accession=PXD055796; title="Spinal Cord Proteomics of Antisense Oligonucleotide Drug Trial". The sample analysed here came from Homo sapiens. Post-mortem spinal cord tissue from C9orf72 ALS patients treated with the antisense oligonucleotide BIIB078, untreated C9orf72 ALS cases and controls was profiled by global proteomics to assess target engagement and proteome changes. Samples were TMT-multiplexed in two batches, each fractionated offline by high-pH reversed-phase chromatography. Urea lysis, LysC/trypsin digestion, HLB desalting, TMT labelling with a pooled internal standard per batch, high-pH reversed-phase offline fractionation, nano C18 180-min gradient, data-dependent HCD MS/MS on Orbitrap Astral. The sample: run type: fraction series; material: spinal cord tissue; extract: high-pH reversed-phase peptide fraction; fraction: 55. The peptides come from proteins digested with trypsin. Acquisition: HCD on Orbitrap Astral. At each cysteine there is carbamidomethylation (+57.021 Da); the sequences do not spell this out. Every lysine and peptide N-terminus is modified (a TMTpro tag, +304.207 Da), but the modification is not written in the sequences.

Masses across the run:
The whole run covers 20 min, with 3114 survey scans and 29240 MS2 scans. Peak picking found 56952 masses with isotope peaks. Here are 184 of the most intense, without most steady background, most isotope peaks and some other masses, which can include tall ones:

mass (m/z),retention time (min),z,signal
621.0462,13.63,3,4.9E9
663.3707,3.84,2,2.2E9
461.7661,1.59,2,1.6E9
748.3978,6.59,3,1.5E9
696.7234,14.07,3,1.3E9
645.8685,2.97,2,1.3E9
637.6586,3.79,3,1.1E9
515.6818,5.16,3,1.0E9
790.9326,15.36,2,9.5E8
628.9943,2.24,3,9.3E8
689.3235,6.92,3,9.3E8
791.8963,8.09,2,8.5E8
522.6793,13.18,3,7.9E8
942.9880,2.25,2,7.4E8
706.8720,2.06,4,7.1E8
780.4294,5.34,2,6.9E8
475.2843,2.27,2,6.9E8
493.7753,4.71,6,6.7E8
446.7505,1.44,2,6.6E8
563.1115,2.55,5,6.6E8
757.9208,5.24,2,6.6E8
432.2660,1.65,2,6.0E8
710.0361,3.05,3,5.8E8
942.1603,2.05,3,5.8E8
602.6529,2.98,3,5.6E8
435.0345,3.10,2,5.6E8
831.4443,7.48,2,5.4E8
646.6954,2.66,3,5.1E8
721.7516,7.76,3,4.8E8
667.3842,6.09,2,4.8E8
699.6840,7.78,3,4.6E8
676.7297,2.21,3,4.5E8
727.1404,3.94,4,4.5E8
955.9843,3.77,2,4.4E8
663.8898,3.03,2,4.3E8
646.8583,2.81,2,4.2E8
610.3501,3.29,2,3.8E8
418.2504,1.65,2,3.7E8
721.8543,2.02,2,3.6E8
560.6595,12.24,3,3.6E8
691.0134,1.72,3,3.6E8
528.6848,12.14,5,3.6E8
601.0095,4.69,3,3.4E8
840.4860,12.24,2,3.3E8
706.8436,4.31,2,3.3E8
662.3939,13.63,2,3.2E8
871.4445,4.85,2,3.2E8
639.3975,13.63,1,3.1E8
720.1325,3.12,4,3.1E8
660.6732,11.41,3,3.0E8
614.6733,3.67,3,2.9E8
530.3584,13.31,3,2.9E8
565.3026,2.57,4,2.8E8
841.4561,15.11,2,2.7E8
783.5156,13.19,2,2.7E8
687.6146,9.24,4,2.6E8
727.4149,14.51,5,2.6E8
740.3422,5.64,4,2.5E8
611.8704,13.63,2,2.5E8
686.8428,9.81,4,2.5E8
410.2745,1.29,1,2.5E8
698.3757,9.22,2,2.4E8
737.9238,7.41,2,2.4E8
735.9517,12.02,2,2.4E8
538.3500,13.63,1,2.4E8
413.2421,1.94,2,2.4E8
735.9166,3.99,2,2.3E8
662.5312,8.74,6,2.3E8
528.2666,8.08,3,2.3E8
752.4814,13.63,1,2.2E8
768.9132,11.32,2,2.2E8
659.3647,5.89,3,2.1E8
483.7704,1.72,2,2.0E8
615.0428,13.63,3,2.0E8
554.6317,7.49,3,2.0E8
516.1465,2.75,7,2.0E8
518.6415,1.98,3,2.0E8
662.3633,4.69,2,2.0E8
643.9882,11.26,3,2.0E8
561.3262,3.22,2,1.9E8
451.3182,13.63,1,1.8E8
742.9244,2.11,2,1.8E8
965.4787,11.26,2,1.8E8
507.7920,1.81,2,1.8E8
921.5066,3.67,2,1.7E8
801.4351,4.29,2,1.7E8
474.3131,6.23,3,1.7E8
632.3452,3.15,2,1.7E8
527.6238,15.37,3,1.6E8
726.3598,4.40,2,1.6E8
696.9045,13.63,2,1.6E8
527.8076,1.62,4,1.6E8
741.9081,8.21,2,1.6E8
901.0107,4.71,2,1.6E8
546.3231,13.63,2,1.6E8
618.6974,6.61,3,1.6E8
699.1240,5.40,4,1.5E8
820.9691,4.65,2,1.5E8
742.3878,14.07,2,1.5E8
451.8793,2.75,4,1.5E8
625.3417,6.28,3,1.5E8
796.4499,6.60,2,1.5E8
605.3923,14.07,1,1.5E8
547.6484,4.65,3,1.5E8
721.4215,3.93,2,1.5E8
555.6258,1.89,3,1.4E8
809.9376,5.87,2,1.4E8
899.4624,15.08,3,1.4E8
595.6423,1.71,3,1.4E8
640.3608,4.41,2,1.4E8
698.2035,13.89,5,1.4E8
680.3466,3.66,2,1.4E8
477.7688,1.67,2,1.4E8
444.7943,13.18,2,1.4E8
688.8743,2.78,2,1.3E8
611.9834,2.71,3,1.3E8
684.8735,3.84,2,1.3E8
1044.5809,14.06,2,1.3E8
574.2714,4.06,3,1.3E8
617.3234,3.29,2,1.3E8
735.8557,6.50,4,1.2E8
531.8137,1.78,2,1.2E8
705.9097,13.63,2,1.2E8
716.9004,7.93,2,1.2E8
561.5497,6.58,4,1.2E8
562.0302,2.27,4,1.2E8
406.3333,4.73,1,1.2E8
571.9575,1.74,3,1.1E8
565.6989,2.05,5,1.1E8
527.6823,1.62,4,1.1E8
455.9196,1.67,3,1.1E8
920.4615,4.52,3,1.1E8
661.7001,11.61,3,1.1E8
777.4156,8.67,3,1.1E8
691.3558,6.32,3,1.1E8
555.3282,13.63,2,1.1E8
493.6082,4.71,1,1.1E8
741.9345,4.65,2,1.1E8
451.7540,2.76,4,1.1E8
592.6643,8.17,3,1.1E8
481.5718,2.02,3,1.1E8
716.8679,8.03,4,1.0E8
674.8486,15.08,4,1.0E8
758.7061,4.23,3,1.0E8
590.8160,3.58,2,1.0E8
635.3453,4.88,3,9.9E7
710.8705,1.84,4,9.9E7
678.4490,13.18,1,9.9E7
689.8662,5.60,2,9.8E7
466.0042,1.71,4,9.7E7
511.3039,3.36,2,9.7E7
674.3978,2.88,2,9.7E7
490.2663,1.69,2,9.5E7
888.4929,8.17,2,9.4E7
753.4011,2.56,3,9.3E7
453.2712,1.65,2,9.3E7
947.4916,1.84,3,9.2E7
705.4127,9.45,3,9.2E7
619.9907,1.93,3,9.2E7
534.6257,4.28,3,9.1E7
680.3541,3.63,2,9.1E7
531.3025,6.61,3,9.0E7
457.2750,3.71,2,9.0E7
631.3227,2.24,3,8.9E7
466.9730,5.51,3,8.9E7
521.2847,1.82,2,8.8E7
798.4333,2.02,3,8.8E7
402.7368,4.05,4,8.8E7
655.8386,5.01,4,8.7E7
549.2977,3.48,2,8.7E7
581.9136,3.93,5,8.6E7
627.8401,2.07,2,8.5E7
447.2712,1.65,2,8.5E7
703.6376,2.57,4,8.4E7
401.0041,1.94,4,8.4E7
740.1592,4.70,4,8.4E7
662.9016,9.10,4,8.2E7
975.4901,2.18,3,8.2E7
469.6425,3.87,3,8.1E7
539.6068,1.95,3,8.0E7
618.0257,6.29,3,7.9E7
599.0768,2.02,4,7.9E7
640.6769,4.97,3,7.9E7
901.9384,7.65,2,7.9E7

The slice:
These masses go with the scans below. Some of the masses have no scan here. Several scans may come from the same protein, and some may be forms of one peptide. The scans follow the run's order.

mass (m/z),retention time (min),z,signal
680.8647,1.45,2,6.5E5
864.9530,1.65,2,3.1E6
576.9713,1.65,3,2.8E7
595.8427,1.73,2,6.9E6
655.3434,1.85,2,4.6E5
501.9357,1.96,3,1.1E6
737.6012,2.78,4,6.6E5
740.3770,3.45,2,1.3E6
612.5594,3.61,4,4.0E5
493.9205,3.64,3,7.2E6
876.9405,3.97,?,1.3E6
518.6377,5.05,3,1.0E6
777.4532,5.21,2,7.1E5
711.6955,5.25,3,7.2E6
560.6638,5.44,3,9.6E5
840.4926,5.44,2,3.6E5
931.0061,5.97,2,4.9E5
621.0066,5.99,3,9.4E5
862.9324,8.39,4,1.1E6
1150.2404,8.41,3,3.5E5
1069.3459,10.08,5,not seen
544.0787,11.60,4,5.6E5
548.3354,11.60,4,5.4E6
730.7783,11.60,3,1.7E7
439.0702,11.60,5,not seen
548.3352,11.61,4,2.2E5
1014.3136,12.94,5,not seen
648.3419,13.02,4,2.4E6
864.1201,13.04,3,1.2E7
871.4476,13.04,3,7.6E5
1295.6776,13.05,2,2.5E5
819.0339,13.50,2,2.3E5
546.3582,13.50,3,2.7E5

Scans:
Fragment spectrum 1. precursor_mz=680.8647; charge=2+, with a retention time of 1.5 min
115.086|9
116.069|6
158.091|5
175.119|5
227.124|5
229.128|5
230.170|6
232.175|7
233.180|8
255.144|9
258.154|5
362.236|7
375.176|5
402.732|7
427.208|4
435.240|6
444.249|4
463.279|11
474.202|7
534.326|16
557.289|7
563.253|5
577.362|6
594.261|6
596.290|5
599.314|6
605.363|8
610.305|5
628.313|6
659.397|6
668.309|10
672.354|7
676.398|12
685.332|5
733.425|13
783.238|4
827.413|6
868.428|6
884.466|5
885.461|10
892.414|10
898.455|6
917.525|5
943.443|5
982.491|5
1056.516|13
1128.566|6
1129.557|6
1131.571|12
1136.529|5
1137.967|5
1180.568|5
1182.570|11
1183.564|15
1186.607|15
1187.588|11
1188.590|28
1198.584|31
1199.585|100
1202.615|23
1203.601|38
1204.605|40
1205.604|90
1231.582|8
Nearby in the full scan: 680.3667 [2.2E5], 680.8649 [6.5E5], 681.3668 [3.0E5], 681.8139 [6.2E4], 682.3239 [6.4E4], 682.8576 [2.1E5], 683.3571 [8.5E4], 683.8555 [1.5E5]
Peptide matches: {"SAAAAGPGQGGGR": "99%"}
Assigned peaks:
534.326: b3
1186.607: b12
733.425: b6
676.398: b5
463.279: b2
668.309: y8-NH3
605.363: b4
672.354: parent-NH3^2+
628.313: y7
827.413: y10
577.362: a4
898.455: y11
685.332: y8
175.119: y1
158.091: y1-NH3

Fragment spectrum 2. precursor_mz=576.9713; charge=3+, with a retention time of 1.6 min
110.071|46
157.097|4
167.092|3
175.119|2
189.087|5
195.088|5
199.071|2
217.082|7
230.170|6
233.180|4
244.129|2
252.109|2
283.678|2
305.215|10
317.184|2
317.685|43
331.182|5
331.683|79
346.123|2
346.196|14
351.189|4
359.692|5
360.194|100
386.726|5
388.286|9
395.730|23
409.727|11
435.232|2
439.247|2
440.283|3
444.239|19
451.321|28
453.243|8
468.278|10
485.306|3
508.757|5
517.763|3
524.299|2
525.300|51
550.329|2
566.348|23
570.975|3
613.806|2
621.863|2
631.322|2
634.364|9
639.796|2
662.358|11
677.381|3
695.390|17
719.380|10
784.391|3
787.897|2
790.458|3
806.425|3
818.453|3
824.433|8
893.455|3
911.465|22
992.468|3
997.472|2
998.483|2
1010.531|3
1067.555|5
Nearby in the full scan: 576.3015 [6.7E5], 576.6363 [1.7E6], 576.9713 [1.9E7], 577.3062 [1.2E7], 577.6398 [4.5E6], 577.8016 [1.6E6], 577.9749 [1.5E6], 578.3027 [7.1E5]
Peptide matches: {"YGHGVSEEDK": "99%"}
Assigned peaks:
360.194: b4^2+
331.683: b3^2+
525.300: b2
110.071: H immonium
451.321: y1
566.348: y2
911.465: y5
444.239: b6-H2O^2+
695.390: y3
662.358: b3
409.727: b5^2+
719.380: b4
468.278: b1
305.215: whole tag
634.364: a3
824.433: y4
453.243: b6^2+
217.082: int. SE
1067.555: y7
508.757: b7-H2O^2+
195.088: int. GH
189.087: int. SE-CO
351.189: b4-H2O^2+
157.097: int. GV
517.763: b7^2+
677.381: y3-H2O
167.092: int. GH-CO
440.283: a1
570.975: parent-H2O^3+
818.453: b5
790.458: a5
806.425: y4-H2O
1010.531: y6
893.455: y5-H2O
244.129: int. GVS
639.796: b9^2+
283.678: y2^2+
252.109: int. GHG
631.322: y9^2+
346.123: int. SEE
199.071: int. SE-H2O

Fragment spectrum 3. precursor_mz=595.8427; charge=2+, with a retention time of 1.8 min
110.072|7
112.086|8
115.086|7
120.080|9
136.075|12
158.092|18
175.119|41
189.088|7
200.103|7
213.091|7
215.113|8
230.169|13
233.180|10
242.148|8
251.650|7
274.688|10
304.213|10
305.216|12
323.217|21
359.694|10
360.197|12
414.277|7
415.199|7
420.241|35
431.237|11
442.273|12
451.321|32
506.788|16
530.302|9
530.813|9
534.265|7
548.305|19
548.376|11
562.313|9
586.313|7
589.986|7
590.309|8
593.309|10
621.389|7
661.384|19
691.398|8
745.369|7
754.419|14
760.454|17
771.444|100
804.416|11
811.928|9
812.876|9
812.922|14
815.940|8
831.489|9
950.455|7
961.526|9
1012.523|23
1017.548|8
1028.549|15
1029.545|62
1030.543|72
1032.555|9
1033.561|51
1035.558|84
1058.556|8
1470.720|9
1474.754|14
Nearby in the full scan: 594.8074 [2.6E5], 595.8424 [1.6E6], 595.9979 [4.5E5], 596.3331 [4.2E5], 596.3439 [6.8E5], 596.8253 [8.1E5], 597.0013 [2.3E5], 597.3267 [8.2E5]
Peptide matches: {"DQIVAQGR": "99%"}
Assigned peaks:
771.444: y7
175.119: y1
420.241: b1
661.384: b3
548.305: b2
158.092: y1-NH3
760.454: b4
754.419: y7-NH3
305.216: whole tag
360.197: y3
431.237: y4
831.489: b5
530.302: y5
112.086: R-NH3 immonium
215.113: y2-NH3

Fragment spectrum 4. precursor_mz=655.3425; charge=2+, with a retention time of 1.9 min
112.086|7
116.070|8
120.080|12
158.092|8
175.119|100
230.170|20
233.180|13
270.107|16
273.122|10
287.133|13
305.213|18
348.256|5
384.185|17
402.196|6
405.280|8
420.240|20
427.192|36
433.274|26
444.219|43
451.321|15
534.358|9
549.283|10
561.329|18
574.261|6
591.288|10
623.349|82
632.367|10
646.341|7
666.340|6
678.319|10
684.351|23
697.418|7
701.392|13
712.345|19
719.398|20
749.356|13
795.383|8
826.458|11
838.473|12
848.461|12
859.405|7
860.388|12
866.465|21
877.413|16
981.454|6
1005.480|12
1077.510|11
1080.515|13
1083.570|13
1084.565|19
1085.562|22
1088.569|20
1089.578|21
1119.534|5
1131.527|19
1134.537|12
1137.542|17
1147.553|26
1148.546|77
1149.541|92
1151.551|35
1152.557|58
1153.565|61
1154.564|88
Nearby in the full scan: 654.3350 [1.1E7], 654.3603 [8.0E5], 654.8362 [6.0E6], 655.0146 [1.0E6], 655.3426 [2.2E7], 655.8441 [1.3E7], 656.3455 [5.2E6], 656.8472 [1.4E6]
Peptide matches: {"QQASFPGDR": "99%"}
Assigned peaks:
175.119: y1
444.219: y4
427.192: y4-NH3
433.274: b1
866.465: b5
719.398: b4
561.329: b2
305.213: whole tag
877.413: y8
270.107: int. PGD
701.392: b4-H2O
749.356: y7
287.133: int. QAS
120.080: F immonium
838.473: a5
848.461: b5-H2O
860.388: y8-NH3
632.367: b3
591.288: y5
678.319: y6
158.092: y1-NH3
405.280: a1
112.086: R-NH3 immonium
859.405: y8-H2O
646.341: parent-H2O^2+
574.261: y5-NH3

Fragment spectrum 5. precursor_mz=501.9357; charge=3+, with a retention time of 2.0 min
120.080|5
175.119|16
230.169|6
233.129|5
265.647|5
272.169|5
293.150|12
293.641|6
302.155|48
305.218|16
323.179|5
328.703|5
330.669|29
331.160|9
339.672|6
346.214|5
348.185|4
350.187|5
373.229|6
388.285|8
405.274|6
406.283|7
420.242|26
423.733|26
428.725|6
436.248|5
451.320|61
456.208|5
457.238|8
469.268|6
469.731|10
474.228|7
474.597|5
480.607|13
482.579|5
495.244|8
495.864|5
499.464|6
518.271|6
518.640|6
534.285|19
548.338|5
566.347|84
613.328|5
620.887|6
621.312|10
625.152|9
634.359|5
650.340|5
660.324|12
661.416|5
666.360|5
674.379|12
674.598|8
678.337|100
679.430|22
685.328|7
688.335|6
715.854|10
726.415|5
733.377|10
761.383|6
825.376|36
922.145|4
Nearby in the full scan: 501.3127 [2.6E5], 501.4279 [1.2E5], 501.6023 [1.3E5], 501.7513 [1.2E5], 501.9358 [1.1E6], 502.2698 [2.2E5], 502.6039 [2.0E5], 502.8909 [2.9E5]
Peptide matches: {"DNSGM[Oxidation]IDK": "99%"}
Assigned peaks:
678.337: b4
566.347: y2
451.320: y1
825.376: b5
420.242: b1
679.430: y3
534.285: b2
480.607: parent-CH4SO^3+
660.324: b4-H2O
621.312: b3
650.340: a4
661.416: y3-H2O
548.338: y2-H2O

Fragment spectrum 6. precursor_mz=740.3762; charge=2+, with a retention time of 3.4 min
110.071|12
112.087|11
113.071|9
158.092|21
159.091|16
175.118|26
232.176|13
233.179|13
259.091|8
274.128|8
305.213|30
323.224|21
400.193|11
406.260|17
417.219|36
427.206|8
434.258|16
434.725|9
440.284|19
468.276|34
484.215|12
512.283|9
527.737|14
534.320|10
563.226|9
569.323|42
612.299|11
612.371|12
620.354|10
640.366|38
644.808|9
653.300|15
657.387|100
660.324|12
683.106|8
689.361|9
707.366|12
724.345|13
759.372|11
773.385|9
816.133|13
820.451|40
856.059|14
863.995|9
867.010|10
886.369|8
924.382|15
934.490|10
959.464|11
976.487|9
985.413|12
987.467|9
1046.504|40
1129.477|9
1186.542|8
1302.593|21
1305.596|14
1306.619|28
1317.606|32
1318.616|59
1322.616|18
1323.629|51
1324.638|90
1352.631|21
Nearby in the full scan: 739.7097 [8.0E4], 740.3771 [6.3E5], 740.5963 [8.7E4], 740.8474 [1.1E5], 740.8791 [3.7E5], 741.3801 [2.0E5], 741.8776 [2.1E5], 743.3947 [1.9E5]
Peptide matches: {"ESWLNENQR": "99%"}
Assigned peaks:
820.451: b4
1046.504: y8
417.219: y3
305.213: whole tag
175.118: y1
158.092: y1-NH3
406.260: a1
434.258: b1
159.091: W immonium
707.366: b3
112.087: R-NH3 immonium
959.464: y7
400.193: y3-NH3
934.490: b5
773.385: y6
689.361: b3-H2O

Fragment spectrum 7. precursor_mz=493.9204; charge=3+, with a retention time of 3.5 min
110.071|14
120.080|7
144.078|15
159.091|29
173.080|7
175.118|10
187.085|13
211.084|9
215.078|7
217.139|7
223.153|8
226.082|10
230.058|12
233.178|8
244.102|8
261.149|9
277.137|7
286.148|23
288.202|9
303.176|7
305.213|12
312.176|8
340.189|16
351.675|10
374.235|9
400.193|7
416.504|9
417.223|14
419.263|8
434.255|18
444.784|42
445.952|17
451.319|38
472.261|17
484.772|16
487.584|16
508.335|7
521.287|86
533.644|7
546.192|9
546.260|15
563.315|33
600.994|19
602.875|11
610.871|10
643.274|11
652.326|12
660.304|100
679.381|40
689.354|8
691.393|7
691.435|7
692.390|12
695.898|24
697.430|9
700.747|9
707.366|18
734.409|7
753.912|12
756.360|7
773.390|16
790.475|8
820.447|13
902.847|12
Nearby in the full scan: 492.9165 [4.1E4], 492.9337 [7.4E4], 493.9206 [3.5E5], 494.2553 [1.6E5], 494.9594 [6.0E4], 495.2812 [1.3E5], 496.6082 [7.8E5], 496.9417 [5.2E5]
The same neutral mass as scan 6, in a different charge state and at about the same time. Shared peaks include scan 6's b1, b3, b4, y1, y3 and y6.
Peptide matches: {"ESWLNENQR": "99%"}
Assigned peaks:
660.304: y5
521.287: b2
159.091: W immonium
286.148: y2-NH3
434.255: b1
707.366: b3
773.390: y6
546.260: y4
417.223: y3
820.447: b4
305.213: whole tag
643.274: y5-NH3
175.118: y1
689.354: b3-H2O
303.176: y2
400.193: y3-NH3
756.360: y6-NH3

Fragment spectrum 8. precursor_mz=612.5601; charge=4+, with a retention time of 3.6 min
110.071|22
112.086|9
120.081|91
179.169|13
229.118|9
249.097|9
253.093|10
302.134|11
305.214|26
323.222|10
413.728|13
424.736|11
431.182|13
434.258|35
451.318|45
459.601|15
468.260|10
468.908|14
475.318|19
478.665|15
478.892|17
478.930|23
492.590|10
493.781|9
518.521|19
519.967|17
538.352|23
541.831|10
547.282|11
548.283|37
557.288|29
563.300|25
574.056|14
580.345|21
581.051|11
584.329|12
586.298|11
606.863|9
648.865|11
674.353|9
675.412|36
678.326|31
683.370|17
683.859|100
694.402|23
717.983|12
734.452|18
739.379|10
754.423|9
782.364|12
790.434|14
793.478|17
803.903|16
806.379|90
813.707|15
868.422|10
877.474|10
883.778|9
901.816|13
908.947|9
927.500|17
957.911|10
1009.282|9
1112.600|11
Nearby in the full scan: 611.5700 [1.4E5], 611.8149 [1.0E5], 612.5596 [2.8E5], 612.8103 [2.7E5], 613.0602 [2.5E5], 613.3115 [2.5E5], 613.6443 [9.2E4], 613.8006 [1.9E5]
Peptide matches: {"EEDQFQPGVWHDHSK": "99%"}
Assigned peaks:
683.859: y9^2+
120.081: F immonium
806.379: b4
451.318: y1
548.283: y6-H2O^2+
675.412: y3
434.258: b1
678.326: b3
557.288: y6^2+
305.214: whole tag
563.300: b2
538.352: y2
110.071: H immonium
927.500: y5
790.434: y4
739.379: y10-NH3^2+
253.093: int. HD

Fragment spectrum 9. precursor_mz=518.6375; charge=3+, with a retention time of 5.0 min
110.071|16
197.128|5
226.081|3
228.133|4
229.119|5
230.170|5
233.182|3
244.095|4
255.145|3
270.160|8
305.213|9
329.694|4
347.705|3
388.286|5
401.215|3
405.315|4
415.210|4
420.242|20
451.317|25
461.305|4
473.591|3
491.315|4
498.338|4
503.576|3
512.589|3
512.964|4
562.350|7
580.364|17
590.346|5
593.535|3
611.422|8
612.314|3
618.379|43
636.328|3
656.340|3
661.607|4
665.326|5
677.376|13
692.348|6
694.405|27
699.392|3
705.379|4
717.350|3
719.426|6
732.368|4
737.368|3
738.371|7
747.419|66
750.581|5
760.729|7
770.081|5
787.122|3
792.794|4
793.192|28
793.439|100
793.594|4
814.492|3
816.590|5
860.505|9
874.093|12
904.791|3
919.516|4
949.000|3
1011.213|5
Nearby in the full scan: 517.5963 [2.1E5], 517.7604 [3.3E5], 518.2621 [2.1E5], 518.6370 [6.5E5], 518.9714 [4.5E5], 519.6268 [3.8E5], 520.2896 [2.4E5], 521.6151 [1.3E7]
Peptide matches: {"DVVEINEK": "99%"}
Assigned peaks:
747.419: b4
618.379: b3
694.405: y3
451.317: y1
420.242: b1
580.364: y2
677.376: y3-NH3
305.213: whole tag
860.505: b5
562.350: y2-H2O
719.426: a4
229.119: int. VE
228.133: int. IN
491.315: a2
512.964: parent-NH3^3+
244.095: int. NE
347.705: y3^2+
226.081: int. NE-H2O

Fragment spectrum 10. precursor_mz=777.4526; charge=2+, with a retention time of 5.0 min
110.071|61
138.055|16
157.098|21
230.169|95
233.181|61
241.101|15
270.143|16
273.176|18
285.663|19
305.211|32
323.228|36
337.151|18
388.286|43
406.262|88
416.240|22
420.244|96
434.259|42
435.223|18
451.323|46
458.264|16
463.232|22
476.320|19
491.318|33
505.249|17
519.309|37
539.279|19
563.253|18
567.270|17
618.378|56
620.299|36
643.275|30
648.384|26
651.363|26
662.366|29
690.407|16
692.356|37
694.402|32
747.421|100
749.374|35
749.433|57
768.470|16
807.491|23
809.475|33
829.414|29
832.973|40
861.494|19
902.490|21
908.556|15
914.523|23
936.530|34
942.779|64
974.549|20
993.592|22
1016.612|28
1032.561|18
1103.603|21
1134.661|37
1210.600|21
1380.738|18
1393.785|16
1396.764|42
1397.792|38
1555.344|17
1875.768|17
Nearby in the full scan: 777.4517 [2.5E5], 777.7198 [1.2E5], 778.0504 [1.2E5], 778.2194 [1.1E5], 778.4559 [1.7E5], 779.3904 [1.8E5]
Same neutral mass as scan 9, at another charge and at about the same time. Shared peaks include that scan's b1, b3, b4, y1 and y3.
Peptide matches: {"DVVEINEK": "99%"}
Assigned peaks:
747.421: b4
420.244: b1
618.378: b3
451.323: y1
1134.661: y7
519.309: b2
936.530: y5
491.318: a2
694.402: y3
807.491: y4
1103.603: b7
974.549: b6

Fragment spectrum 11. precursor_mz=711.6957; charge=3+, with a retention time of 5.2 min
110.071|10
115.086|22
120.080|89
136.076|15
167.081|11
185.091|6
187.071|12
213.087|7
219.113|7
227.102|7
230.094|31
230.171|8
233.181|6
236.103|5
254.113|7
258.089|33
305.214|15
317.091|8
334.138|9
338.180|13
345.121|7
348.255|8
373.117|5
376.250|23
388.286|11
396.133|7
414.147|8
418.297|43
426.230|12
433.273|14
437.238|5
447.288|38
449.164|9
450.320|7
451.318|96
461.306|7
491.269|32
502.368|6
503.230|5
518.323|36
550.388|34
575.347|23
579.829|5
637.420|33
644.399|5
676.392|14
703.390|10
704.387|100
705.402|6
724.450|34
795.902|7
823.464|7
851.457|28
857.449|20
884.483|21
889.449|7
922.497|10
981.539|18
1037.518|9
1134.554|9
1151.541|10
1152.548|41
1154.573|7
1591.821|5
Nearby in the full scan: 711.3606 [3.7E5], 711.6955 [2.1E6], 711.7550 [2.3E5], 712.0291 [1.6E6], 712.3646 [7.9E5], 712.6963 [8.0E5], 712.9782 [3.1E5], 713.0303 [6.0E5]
Peptide matches: {"AAAGEFADDPCSSVK": "99%"}
Assigned peaks:
704.387: b5
451.318: y1
120.080: F immonium
1152.548: b9
447.288: b2
518.323: b3
724.450: y4
550.388: y2
258.089: int. PC
637.420: y3
491.269: y6^2+
230.094: int. PC-CO
851.457: b6
376.250: b1
575.347: b4
884.483: y5
981.539: y6
305.214: whole tag
676.392: a5
187.071: int. GE
922.497: b7
449.164: int. FADD
1037.518: b8
334.138: int. GEF
348.255: a1
345.121: int. PCS
213.087: int. DP
823.464: a6
219.113: int. FA
185.091: int. DP-CO
373.117: int. DPC

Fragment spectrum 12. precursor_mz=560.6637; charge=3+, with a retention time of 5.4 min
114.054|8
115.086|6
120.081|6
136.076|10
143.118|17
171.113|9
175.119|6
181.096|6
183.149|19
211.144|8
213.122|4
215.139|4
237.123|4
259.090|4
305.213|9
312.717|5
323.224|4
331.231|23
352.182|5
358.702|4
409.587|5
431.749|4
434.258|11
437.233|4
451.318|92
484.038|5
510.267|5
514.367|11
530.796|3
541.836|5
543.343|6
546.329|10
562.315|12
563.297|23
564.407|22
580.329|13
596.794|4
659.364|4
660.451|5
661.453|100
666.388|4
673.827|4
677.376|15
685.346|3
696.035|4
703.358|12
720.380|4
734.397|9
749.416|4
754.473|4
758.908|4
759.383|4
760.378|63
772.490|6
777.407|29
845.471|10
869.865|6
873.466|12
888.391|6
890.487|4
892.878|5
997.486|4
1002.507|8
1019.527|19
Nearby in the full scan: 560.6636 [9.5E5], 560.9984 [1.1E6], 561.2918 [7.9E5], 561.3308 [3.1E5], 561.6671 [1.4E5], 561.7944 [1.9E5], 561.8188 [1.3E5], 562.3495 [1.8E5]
Peptide matches: {"EER[Deamidated]GLEPLK": "90%"}
Assigned peaks:
661.453: y3
451.318: y1
760.378: b4-NH3
777.407: b4
563.297: b2
331.231: y3^2+
564.407: y2
1019.527: b6
183.149: int. PL-CO
143.118: int. GL-CO
873.466: b5-NH3
703.358: b3-NH3
434.258: b1
305.213: whole tag
171.113: int. GL
1002.507: b6-NH3
211.144: int. PL
772.490: y4-H2O
510.267: b6^2+
352.182: b3-NH3^2+
720.380: b3
437.233: b5-NH3^2+
890.487: b5

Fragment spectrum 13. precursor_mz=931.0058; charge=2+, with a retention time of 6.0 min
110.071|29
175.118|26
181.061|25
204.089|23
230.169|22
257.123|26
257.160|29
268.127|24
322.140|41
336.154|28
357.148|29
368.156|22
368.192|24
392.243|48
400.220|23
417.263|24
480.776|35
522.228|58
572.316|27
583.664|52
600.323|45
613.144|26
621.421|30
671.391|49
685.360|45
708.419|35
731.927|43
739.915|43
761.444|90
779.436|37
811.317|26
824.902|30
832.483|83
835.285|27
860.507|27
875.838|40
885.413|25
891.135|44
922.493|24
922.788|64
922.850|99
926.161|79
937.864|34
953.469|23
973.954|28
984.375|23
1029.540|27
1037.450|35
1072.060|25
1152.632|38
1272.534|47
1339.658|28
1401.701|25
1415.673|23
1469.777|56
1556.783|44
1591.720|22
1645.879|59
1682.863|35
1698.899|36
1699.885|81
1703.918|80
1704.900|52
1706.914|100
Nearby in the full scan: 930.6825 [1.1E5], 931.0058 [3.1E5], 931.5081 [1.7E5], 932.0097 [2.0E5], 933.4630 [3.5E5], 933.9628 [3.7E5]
Peptide matches: {"SLQQAQQQLEEVR": "90%"}
Assigned peaks:
761.444: b4
832.483: b5
1469.777: y12
392.243: b1
257.160: y2-NH3
1339.658: y11-NH3
1029.540: y8
175.118: y1
922.493: parent-NH3^2+

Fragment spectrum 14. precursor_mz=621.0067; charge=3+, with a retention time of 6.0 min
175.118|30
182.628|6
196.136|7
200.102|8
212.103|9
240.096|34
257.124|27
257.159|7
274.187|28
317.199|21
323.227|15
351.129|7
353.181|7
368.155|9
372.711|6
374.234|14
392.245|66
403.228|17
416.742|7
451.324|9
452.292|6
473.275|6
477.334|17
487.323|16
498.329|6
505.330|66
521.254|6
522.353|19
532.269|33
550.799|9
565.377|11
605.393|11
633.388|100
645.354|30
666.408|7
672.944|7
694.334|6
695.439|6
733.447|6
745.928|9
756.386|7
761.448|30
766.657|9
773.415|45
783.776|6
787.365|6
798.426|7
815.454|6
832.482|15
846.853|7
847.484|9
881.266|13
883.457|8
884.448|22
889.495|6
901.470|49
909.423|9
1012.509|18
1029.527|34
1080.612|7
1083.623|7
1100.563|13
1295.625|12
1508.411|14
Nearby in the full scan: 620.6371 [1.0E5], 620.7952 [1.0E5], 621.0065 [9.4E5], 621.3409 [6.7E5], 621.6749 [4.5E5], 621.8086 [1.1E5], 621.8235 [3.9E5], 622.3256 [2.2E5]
The same neutral mass as scan 13, in a different charge state and at about the same time. Recurring here: that scan's b1, b4, b5, y1 and y8.
Peptide matches: {"SLQQAQQQLEEVR": "99%"}
Assigned peaks:
633.388: b3
505.330: b2
392.245: b1
901.470: y7
773.415: y6
1029.527: y8
532.269: y4
175.118: y1
645.354: y5
761.448: b4
274.187: y2
257.124: int. QQ
884.448: y7-NH3
1012.509: y8-NH3
403.228: y3
477.334: a2
487.323: b2-H2O
832.482: b5
1100.563: y9
605.393: a3
883.457: y7-H2O
200.102: int. QA
756.386: y6-NH3
257.159: y2-NH3
733.447: a4
815.454: b5-NH3

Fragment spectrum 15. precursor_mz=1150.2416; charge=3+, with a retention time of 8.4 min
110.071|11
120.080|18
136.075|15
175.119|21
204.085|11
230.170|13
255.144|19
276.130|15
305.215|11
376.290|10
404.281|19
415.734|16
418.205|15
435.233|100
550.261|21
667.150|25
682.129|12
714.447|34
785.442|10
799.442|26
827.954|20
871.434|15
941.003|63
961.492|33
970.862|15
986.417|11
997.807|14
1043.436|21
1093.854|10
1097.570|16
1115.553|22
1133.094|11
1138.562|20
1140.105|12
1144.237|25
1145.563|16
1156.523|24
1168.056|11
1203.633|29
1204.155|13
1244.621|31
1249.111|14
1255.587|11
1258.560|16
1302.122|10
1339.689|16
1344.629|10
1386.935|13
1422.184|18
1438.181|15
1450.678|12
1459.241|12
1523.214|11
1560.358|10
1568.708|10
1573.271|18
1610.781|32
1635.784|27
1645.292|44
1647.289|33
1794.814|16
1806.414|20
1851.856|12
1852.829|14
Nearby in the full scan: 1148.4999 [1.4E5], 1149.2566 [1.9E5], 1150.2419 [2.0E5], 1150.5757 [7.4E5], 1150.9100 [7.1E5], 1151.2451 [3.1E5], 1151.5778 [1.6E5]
Peptide matches: {"VQAENDFGKGPEPESVIGYSGEDYPR": "99%"}
Assigned peaks:
435.233: y3
941.003: b12^2+
961.492: b6
1244.621: y20^2+
1203.633: b17^2+
799.442: b9^2+
1144.237: parent-H2O^3+
1156.523: y10
175.119: y1
550.261: y4
1043.436: y9
827.954: b10^2+
255.144: y2-NH3
404.281: b1
120.080: F immonium
1097.570: b15^2+
1794.814: y16
418.205: y3-NH3
136.075: Y immonium
1851.856: y17
1450.678: y24-NH3^2+
305.215: whole tag
1255.587: y11
1523.214: y25^2+
986.417: y8
376.290: a1
1302.122: y21^2+
1568.708: y14

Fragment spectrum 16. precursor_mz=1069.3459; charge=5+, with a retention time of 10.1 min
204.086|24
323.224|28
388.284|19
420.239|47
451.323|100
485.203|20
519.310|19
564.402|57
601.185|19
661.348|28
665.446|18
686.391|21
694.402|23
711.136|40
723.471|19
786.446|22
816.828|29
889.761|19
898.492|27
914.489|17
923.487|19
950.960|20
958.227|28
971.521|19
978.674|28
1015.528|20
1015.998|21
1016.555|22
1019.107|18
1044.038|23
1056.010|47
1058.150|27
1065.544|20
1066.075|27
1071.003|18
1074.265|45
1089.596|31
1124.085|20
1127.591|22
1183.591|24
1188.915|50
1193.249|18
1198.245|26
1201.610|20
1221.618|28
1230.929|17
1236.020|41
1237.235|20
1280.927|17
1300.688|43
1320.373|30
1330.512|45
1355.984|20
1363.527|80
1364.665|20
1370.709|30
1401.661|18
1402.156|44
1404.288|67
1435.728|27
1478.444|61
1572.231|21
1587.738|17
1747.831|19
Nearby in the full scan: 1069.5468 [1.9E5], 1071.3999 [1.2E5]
Peptide matches: {"DVPLGPEDPKEEDGSFDYSDEDNKPLQGSQTSLDGTIK picked at isotope +3": "55%"}
Assigned peaks:
451.323: y1
564.402: y2
420.239: b1
1044.038: b14^2+
1127.591: b8
1015.528: b13^2+
519.310: b2
665.446: y3
914.489: y20^3+

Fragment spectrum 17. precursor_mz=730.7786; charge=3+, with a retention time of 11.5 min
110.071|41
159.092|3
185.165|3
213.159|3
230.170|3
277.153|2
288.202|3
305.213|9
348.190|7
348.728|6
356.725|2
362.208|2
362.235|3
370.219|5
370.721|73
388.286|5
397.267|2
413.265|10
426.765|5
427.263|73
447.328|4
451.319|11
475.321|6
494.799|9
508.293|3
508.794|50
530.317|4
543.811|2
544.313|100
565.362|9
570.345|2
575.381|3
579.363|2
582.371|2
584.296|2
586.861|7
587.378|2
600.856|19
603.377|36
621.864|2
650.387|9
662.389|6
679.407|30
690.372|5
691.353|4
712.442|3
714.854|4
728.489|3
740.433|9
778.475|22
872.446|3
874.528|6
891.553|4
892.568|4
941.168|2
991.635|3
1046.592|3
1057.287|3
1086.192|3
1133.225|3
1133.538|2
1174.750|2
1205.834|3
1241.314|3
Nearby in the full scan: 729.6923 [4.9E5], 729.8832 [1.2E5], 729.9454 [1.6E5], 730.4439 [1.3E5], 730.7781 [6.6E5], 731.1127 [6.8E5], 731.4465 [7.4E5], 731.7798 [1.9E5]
Peptide matches: {"GLQHLYALVLVNNK": "99%"}
Assigned peaks:
544.313: b7^2+
370.721: b4^2+
427.263: b5^2+
508.794: b6^2+
110.071: H immonium
603.377: b3
679.407: y3
778.475: y4
600.856: b8^2+
451.319: y1
565.362: y2
650.387: b9^2+
305.213: whole tag
740.433: b4
348.190: int. LYA
475.321: b2
874.528: y5-NH3
891.553: y5
447.328: a2
712.442: a4
185.165: int. LV-CO
362.235: b1
213.159: int. LV
575.381: a3
277.153: int. LY
362.208: b4-NH3^2+
579.363: y8-NH3^2+
1174.750: y8

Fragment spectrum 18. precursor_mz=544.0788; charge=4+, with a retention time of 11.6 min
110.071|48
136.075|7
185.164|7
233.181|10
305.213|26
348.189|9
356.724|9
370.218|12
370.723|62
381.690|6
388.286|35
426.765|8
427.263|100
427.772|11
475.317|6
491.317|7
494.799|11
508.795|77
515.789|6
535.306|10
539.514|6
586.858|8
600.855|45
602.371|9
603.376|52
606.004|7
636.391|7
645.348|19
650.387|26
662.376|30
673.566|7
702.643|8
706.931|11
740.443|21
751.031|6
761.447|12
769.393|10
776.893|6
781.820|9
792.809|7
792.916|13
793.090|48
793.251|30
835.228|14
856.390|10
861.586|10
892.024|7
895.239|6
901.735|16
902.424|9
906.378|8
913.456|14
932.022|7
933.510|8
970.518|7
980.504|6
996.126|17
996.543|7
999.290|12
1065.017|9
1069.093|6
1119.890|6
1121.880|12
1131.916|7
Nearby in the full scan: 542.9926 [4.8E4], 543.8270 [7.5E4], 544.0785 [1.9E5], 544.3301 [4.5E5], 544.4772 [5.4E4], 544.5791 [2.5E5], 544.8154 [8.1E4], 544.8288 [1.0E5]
Peptide matches: {"GLQHLYALVLVNN[Ammonia-loss]K": "35%", "GLQHLYALVLVN[Ammonia-loss]NK": "35%"}
Positional isomers that this scan does not fully resolve.
Assigned peaks for the first candidate:
427.263: b5^2+
508.795: b6^2+
370.723: b4^2+
603.376: b3
110.071: H immonium
600.855: b8^2+
662.376: y3
305.213: whole tag
650.387: b9^2+
740.443: b4
645.348: y3-NH3
761.447: y4
706.931: b10^2+
535.306: b7-H2O^2+
348.189: int. LYA
136.075: Y immonium
475.317: b2

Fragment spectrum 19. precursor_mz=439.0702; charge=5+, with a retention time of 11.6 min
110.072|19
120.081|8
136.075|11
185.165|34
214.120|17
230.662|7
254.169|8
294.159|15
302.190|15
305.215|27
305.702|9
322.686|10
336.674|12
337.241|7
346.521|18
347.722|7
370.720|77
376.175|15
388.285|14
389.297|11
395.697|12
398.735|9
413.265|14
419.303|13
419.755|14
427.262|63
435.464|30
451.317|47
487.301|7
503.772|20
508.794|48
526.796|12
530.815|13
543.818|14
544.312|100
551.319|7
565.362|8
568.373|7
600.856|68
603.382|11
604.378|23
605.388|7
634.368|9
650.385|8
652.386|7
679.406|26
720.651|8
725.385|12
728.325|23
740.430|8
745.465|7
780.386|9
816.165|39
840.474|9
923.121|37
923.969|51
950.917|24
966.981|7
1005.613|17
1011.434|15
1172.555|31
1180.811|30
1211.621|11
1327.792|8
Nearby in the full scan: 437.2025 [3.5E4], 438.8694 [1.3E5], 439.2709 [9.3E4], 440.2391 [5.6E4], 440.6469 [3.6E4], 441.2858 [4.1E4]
Peptide matches: {"GLQHLYALVLVNNK picked at isotope +1": "99%"}
Assigned peaks:
544.312: b7^2+
370.720: b4^2+
600.856: b8^2+
427.262: b5^2+
508.794: b6^2+
451.317: y1
435.464: parent-NH3^5+
305.215: whole tag
679.406: y3
110.072: H immonium
136.075: Y immonium
603.382: b3
650.385: b9^2+
565.362: y2
740.430: b4
487.301: y6-NH3^2+

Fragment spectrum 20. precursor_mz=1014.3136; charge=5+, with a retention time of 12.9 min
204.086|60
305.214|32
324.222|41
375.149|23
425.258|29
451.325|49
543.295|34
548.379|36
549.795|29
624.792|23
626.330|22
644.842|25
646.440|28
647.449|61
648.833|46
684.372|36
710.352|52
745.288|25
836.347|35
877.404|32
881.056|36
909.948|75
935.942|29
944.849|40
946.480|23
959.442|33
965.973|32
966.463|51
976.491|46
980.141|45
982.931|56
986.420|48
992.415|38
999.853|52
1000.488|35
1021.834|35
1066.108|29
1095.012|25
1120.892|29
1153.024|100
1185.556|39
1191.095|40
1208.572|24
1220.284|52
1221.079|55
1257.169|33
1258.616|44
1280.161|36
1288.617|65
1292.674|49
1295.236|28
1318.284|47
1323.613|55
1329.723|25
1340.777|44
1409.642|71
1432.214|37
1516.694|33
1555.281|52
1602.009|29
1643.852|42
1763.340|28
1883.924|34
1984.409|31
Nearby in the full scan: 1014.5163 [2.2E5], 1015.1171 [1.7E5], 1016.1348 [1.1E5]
Peptide matches: {"LQAYLEEHAEEEANEEDVLGDETEEEETKPIELPVK": "60%"}
Assigned peaks:
1153.024: b17^2+
1409.642: b22^2+
647.449: y3
1323.613: b29^3+
966.463: b14^2+
451.325: y1
324.222: y3^2+
305.214: whole tag
1066.108: y13-H2O^2+
644.842: b8^2+

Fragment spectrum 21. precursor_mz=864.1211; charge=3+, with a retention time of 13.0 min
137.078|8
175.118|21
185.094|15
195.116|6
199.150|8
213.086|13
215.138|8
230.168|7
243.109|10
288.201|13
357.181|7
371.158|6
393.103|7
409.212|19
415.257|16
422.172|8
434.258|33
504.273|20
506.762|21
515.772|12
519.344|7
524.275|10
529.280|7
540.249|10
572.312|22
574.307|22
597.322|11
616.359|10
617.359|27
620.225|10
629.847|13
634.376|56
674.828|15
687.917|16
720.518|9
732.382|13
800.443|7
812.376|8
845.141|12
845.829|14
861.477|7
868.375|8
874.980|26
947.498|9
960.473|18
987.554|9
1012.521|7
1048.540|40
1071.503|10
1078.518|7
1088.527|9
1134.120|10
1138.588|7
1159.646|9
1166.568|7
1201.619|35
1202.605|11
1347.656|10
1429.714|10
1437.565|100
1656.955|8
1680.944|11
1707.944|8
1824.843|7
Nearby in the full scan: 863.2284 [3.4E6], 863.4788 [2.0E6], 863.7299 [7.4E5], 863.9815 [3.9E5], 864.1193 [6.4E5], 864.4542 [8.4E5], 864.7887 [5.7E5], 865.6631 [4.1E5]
Peptide matches: {"EISPDTTLLDLQNNDISELR": "99%"}
Assigned peaks:
634.376: b3
1048.540: b7
1201.619: y10
434.258: b1
617.359: y5
175.118: y1
504.273: y4
960.473: y8
732.382: y6
288.201: y2
1071.503: y9-NH3
616.359: b3-H2O
1429.714: y12
1088.527: y9
947.498: b6
519.344: a2

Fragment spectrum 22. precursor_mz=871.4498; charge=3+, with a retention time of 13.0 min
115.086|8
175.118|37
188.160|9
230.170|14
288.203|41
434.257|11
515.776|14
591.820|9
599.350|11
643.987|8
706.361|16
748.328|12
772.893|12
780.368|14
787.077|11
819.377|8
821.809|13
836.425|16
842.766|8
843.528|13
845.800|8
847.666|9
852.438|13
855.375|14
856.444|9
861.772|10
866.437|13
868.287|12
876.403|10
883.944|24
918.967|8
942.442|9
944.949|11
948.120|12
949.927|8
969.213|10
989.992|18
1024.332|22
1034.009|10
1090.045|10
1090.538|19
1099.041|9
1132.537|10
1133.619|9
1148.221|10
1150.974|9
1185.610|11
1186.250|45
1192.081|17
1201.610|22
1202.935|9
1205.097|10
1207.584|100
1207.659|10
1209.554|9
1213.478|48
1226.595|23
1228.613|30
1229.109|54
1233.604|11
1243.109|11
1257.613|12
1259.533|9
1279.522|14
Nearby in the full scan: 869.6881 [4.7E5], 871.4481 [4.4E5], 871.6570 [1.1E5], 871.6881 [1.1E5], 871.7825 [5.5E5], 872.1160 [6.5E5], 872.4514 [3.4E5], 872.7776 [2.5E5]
Peptide matches: no confident match

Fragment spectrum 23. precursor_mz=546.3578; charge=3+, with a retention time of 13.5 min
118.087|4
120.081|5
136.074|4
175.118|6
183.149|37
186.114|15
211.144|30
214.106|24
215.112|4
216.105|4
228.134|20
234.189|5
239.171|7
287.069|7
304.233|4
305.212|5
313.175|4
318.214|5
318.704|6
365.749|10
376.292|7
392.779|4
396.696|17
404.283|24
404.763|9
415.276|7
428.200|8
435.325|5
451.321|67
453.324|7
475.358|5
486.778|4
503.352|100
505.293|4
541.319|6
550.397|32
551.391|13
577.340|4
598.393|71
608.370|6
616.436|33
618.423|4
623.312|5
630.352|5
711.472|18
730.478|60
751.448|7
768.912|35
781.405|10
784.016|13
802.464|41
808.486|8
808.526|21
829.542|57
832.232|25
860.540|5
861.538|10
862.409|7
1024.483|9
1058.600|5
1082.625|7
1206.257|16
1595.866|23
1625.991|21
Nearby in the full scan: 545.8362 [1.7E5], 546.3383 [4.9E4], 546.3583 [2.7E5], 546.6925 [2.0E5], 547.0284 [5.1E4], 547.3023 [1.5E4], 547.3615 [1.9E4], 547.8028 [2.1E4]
Peptide matches: {"VVINVPIFK": "99%"}
Assigned peaks:
503.352: b2
598.393: y2
451.321: y1
730.478: b4
829.542: b5
183.149: int. PI-CO
616.436: b3
211.144: int. PI
404.283: b1
808.526: y4
228.134: int. IN
711.472: y3
404.763: y4^2+
376.292: a1
475.358: a2
120.081: F immonium

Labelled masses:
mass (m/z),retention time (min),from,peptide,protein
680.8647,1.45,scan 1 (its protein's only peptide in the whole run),SAAAAGPGQGGGR,TMEM275 (rests on one peptide)
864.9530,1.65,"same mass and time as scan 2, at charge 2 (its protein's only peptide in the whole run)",YGHGVSEEDK,CNTN1 (rests on one peptide)
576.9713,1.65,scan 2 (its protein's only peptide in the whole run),YGHGVSEEDK,CNTN1 (rests on one peptide)
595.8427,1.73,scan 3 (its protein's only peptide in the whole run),DQIVAQGR,ROBO2 (rests on one peptide)
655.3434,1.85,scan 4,QQASFPGDR,NFASC
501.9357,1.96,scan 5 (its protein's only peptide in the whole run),DNSGM[Oxidation]IDK,PDCD6 (rests on one peptide)
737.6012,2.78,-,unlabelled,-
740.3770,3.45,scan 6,ESWLNENQR,SPTBN4
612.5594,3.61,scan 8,EEDQFQPGVWHDHSK,NFASC
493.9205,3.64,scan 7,ESWLNENQR,SPTBN4
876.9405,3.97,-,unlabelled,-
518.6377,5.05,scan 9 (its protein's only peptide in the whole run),DVVEINEK,CYLD (rests on one peptide)
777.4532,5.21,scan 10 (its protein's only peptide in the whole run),DVVEINEK,CYLD (rests on one peptide)
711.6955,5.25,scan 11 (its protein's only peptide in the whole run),AAAGEFADDPCSSVK,CTNNA1 (rests on one peptide)
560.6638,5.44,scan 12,EER[Deamidated]GLEPLK,GCLC
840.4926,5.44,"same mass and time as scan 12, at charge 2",EER[Deamidated]GLEPLK,GCLC
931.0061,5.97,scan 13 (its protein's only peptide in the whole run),SLQQAQQQLEEVR,DEF6 (rests on one peptide)
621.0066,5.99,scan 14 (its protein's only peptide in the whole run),SLQQAQQQLEEVR,DEF6 (rests on one peptide)
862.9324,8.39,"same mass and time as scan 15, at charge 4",VQAENDFGKGPEPESVIGYSGEDYPR,NFASC
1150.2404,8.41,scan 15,VQAENDFGKGPEPESVIGYSGEDYPR,NFASC
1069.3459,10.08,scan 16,DVPLGPEDPKEEDGSFDYSDEDNKPLQGSQTSLDGTIK picked at isotope +3 (uncertain),"NFASC, if the peptide is right"
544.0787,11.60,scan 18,GLQHLYALVLVNN[Ammonia-loss]K (only a guess),"BGN, if the peptide is right"
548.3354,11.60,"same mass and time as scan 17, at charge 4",GLQHLYALVLVNNK,BGN
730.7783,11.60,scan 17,GLQHLYALVLVNNK,BGN
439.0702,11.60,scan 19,GLQHLYALVLVNNK picked at isotope +1,BGN
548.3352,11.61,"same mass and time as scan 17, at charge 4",GLQHLYALVLVNNK,BGN
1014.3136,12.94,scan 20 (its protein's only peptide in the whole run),LQAYLEEHAEEEANEEDVLGDETEEEETKPIELPVK (uncertain),"SARNP, if the peptide is right (rests on one peptide)"
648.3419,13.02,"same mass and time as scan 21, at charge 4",EISPDTTLLDLQNNDISELR,BGN
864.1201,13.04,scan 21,EISPDTTLLDLQNNDISELR,BGN
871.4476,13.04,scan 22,unlabelled,-
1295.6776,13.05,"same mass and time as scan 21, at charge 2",EISPDTTLLDLQNNDISELR,BGN
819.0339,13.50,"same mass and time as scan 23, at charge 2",VVINVPIFK,GCLC
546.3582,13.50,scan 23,VVINVPIFK,GCLC

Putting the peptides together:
- Scans 4, 8 and 15: 3 peptides of Neurofascin (NFASC, O94856). These scans cover residues 666-680, 801-826 and 882-890 of its 1347 residues. Scan 16 may belong here too.
- Scans 12 and 23: 2 peptides of Glutamate--cysteine ligase catalytic subunit (GCLC, P48506). These scans cover residues 201-209 and 310-318 of its 637 residues.
- Scans 17, 19 and 21: 2 peptides of Biglycan (BGN, P21810). These scans cover residues 87-106 and 112-125 of its 368 residues. Scan 18 may belong here too.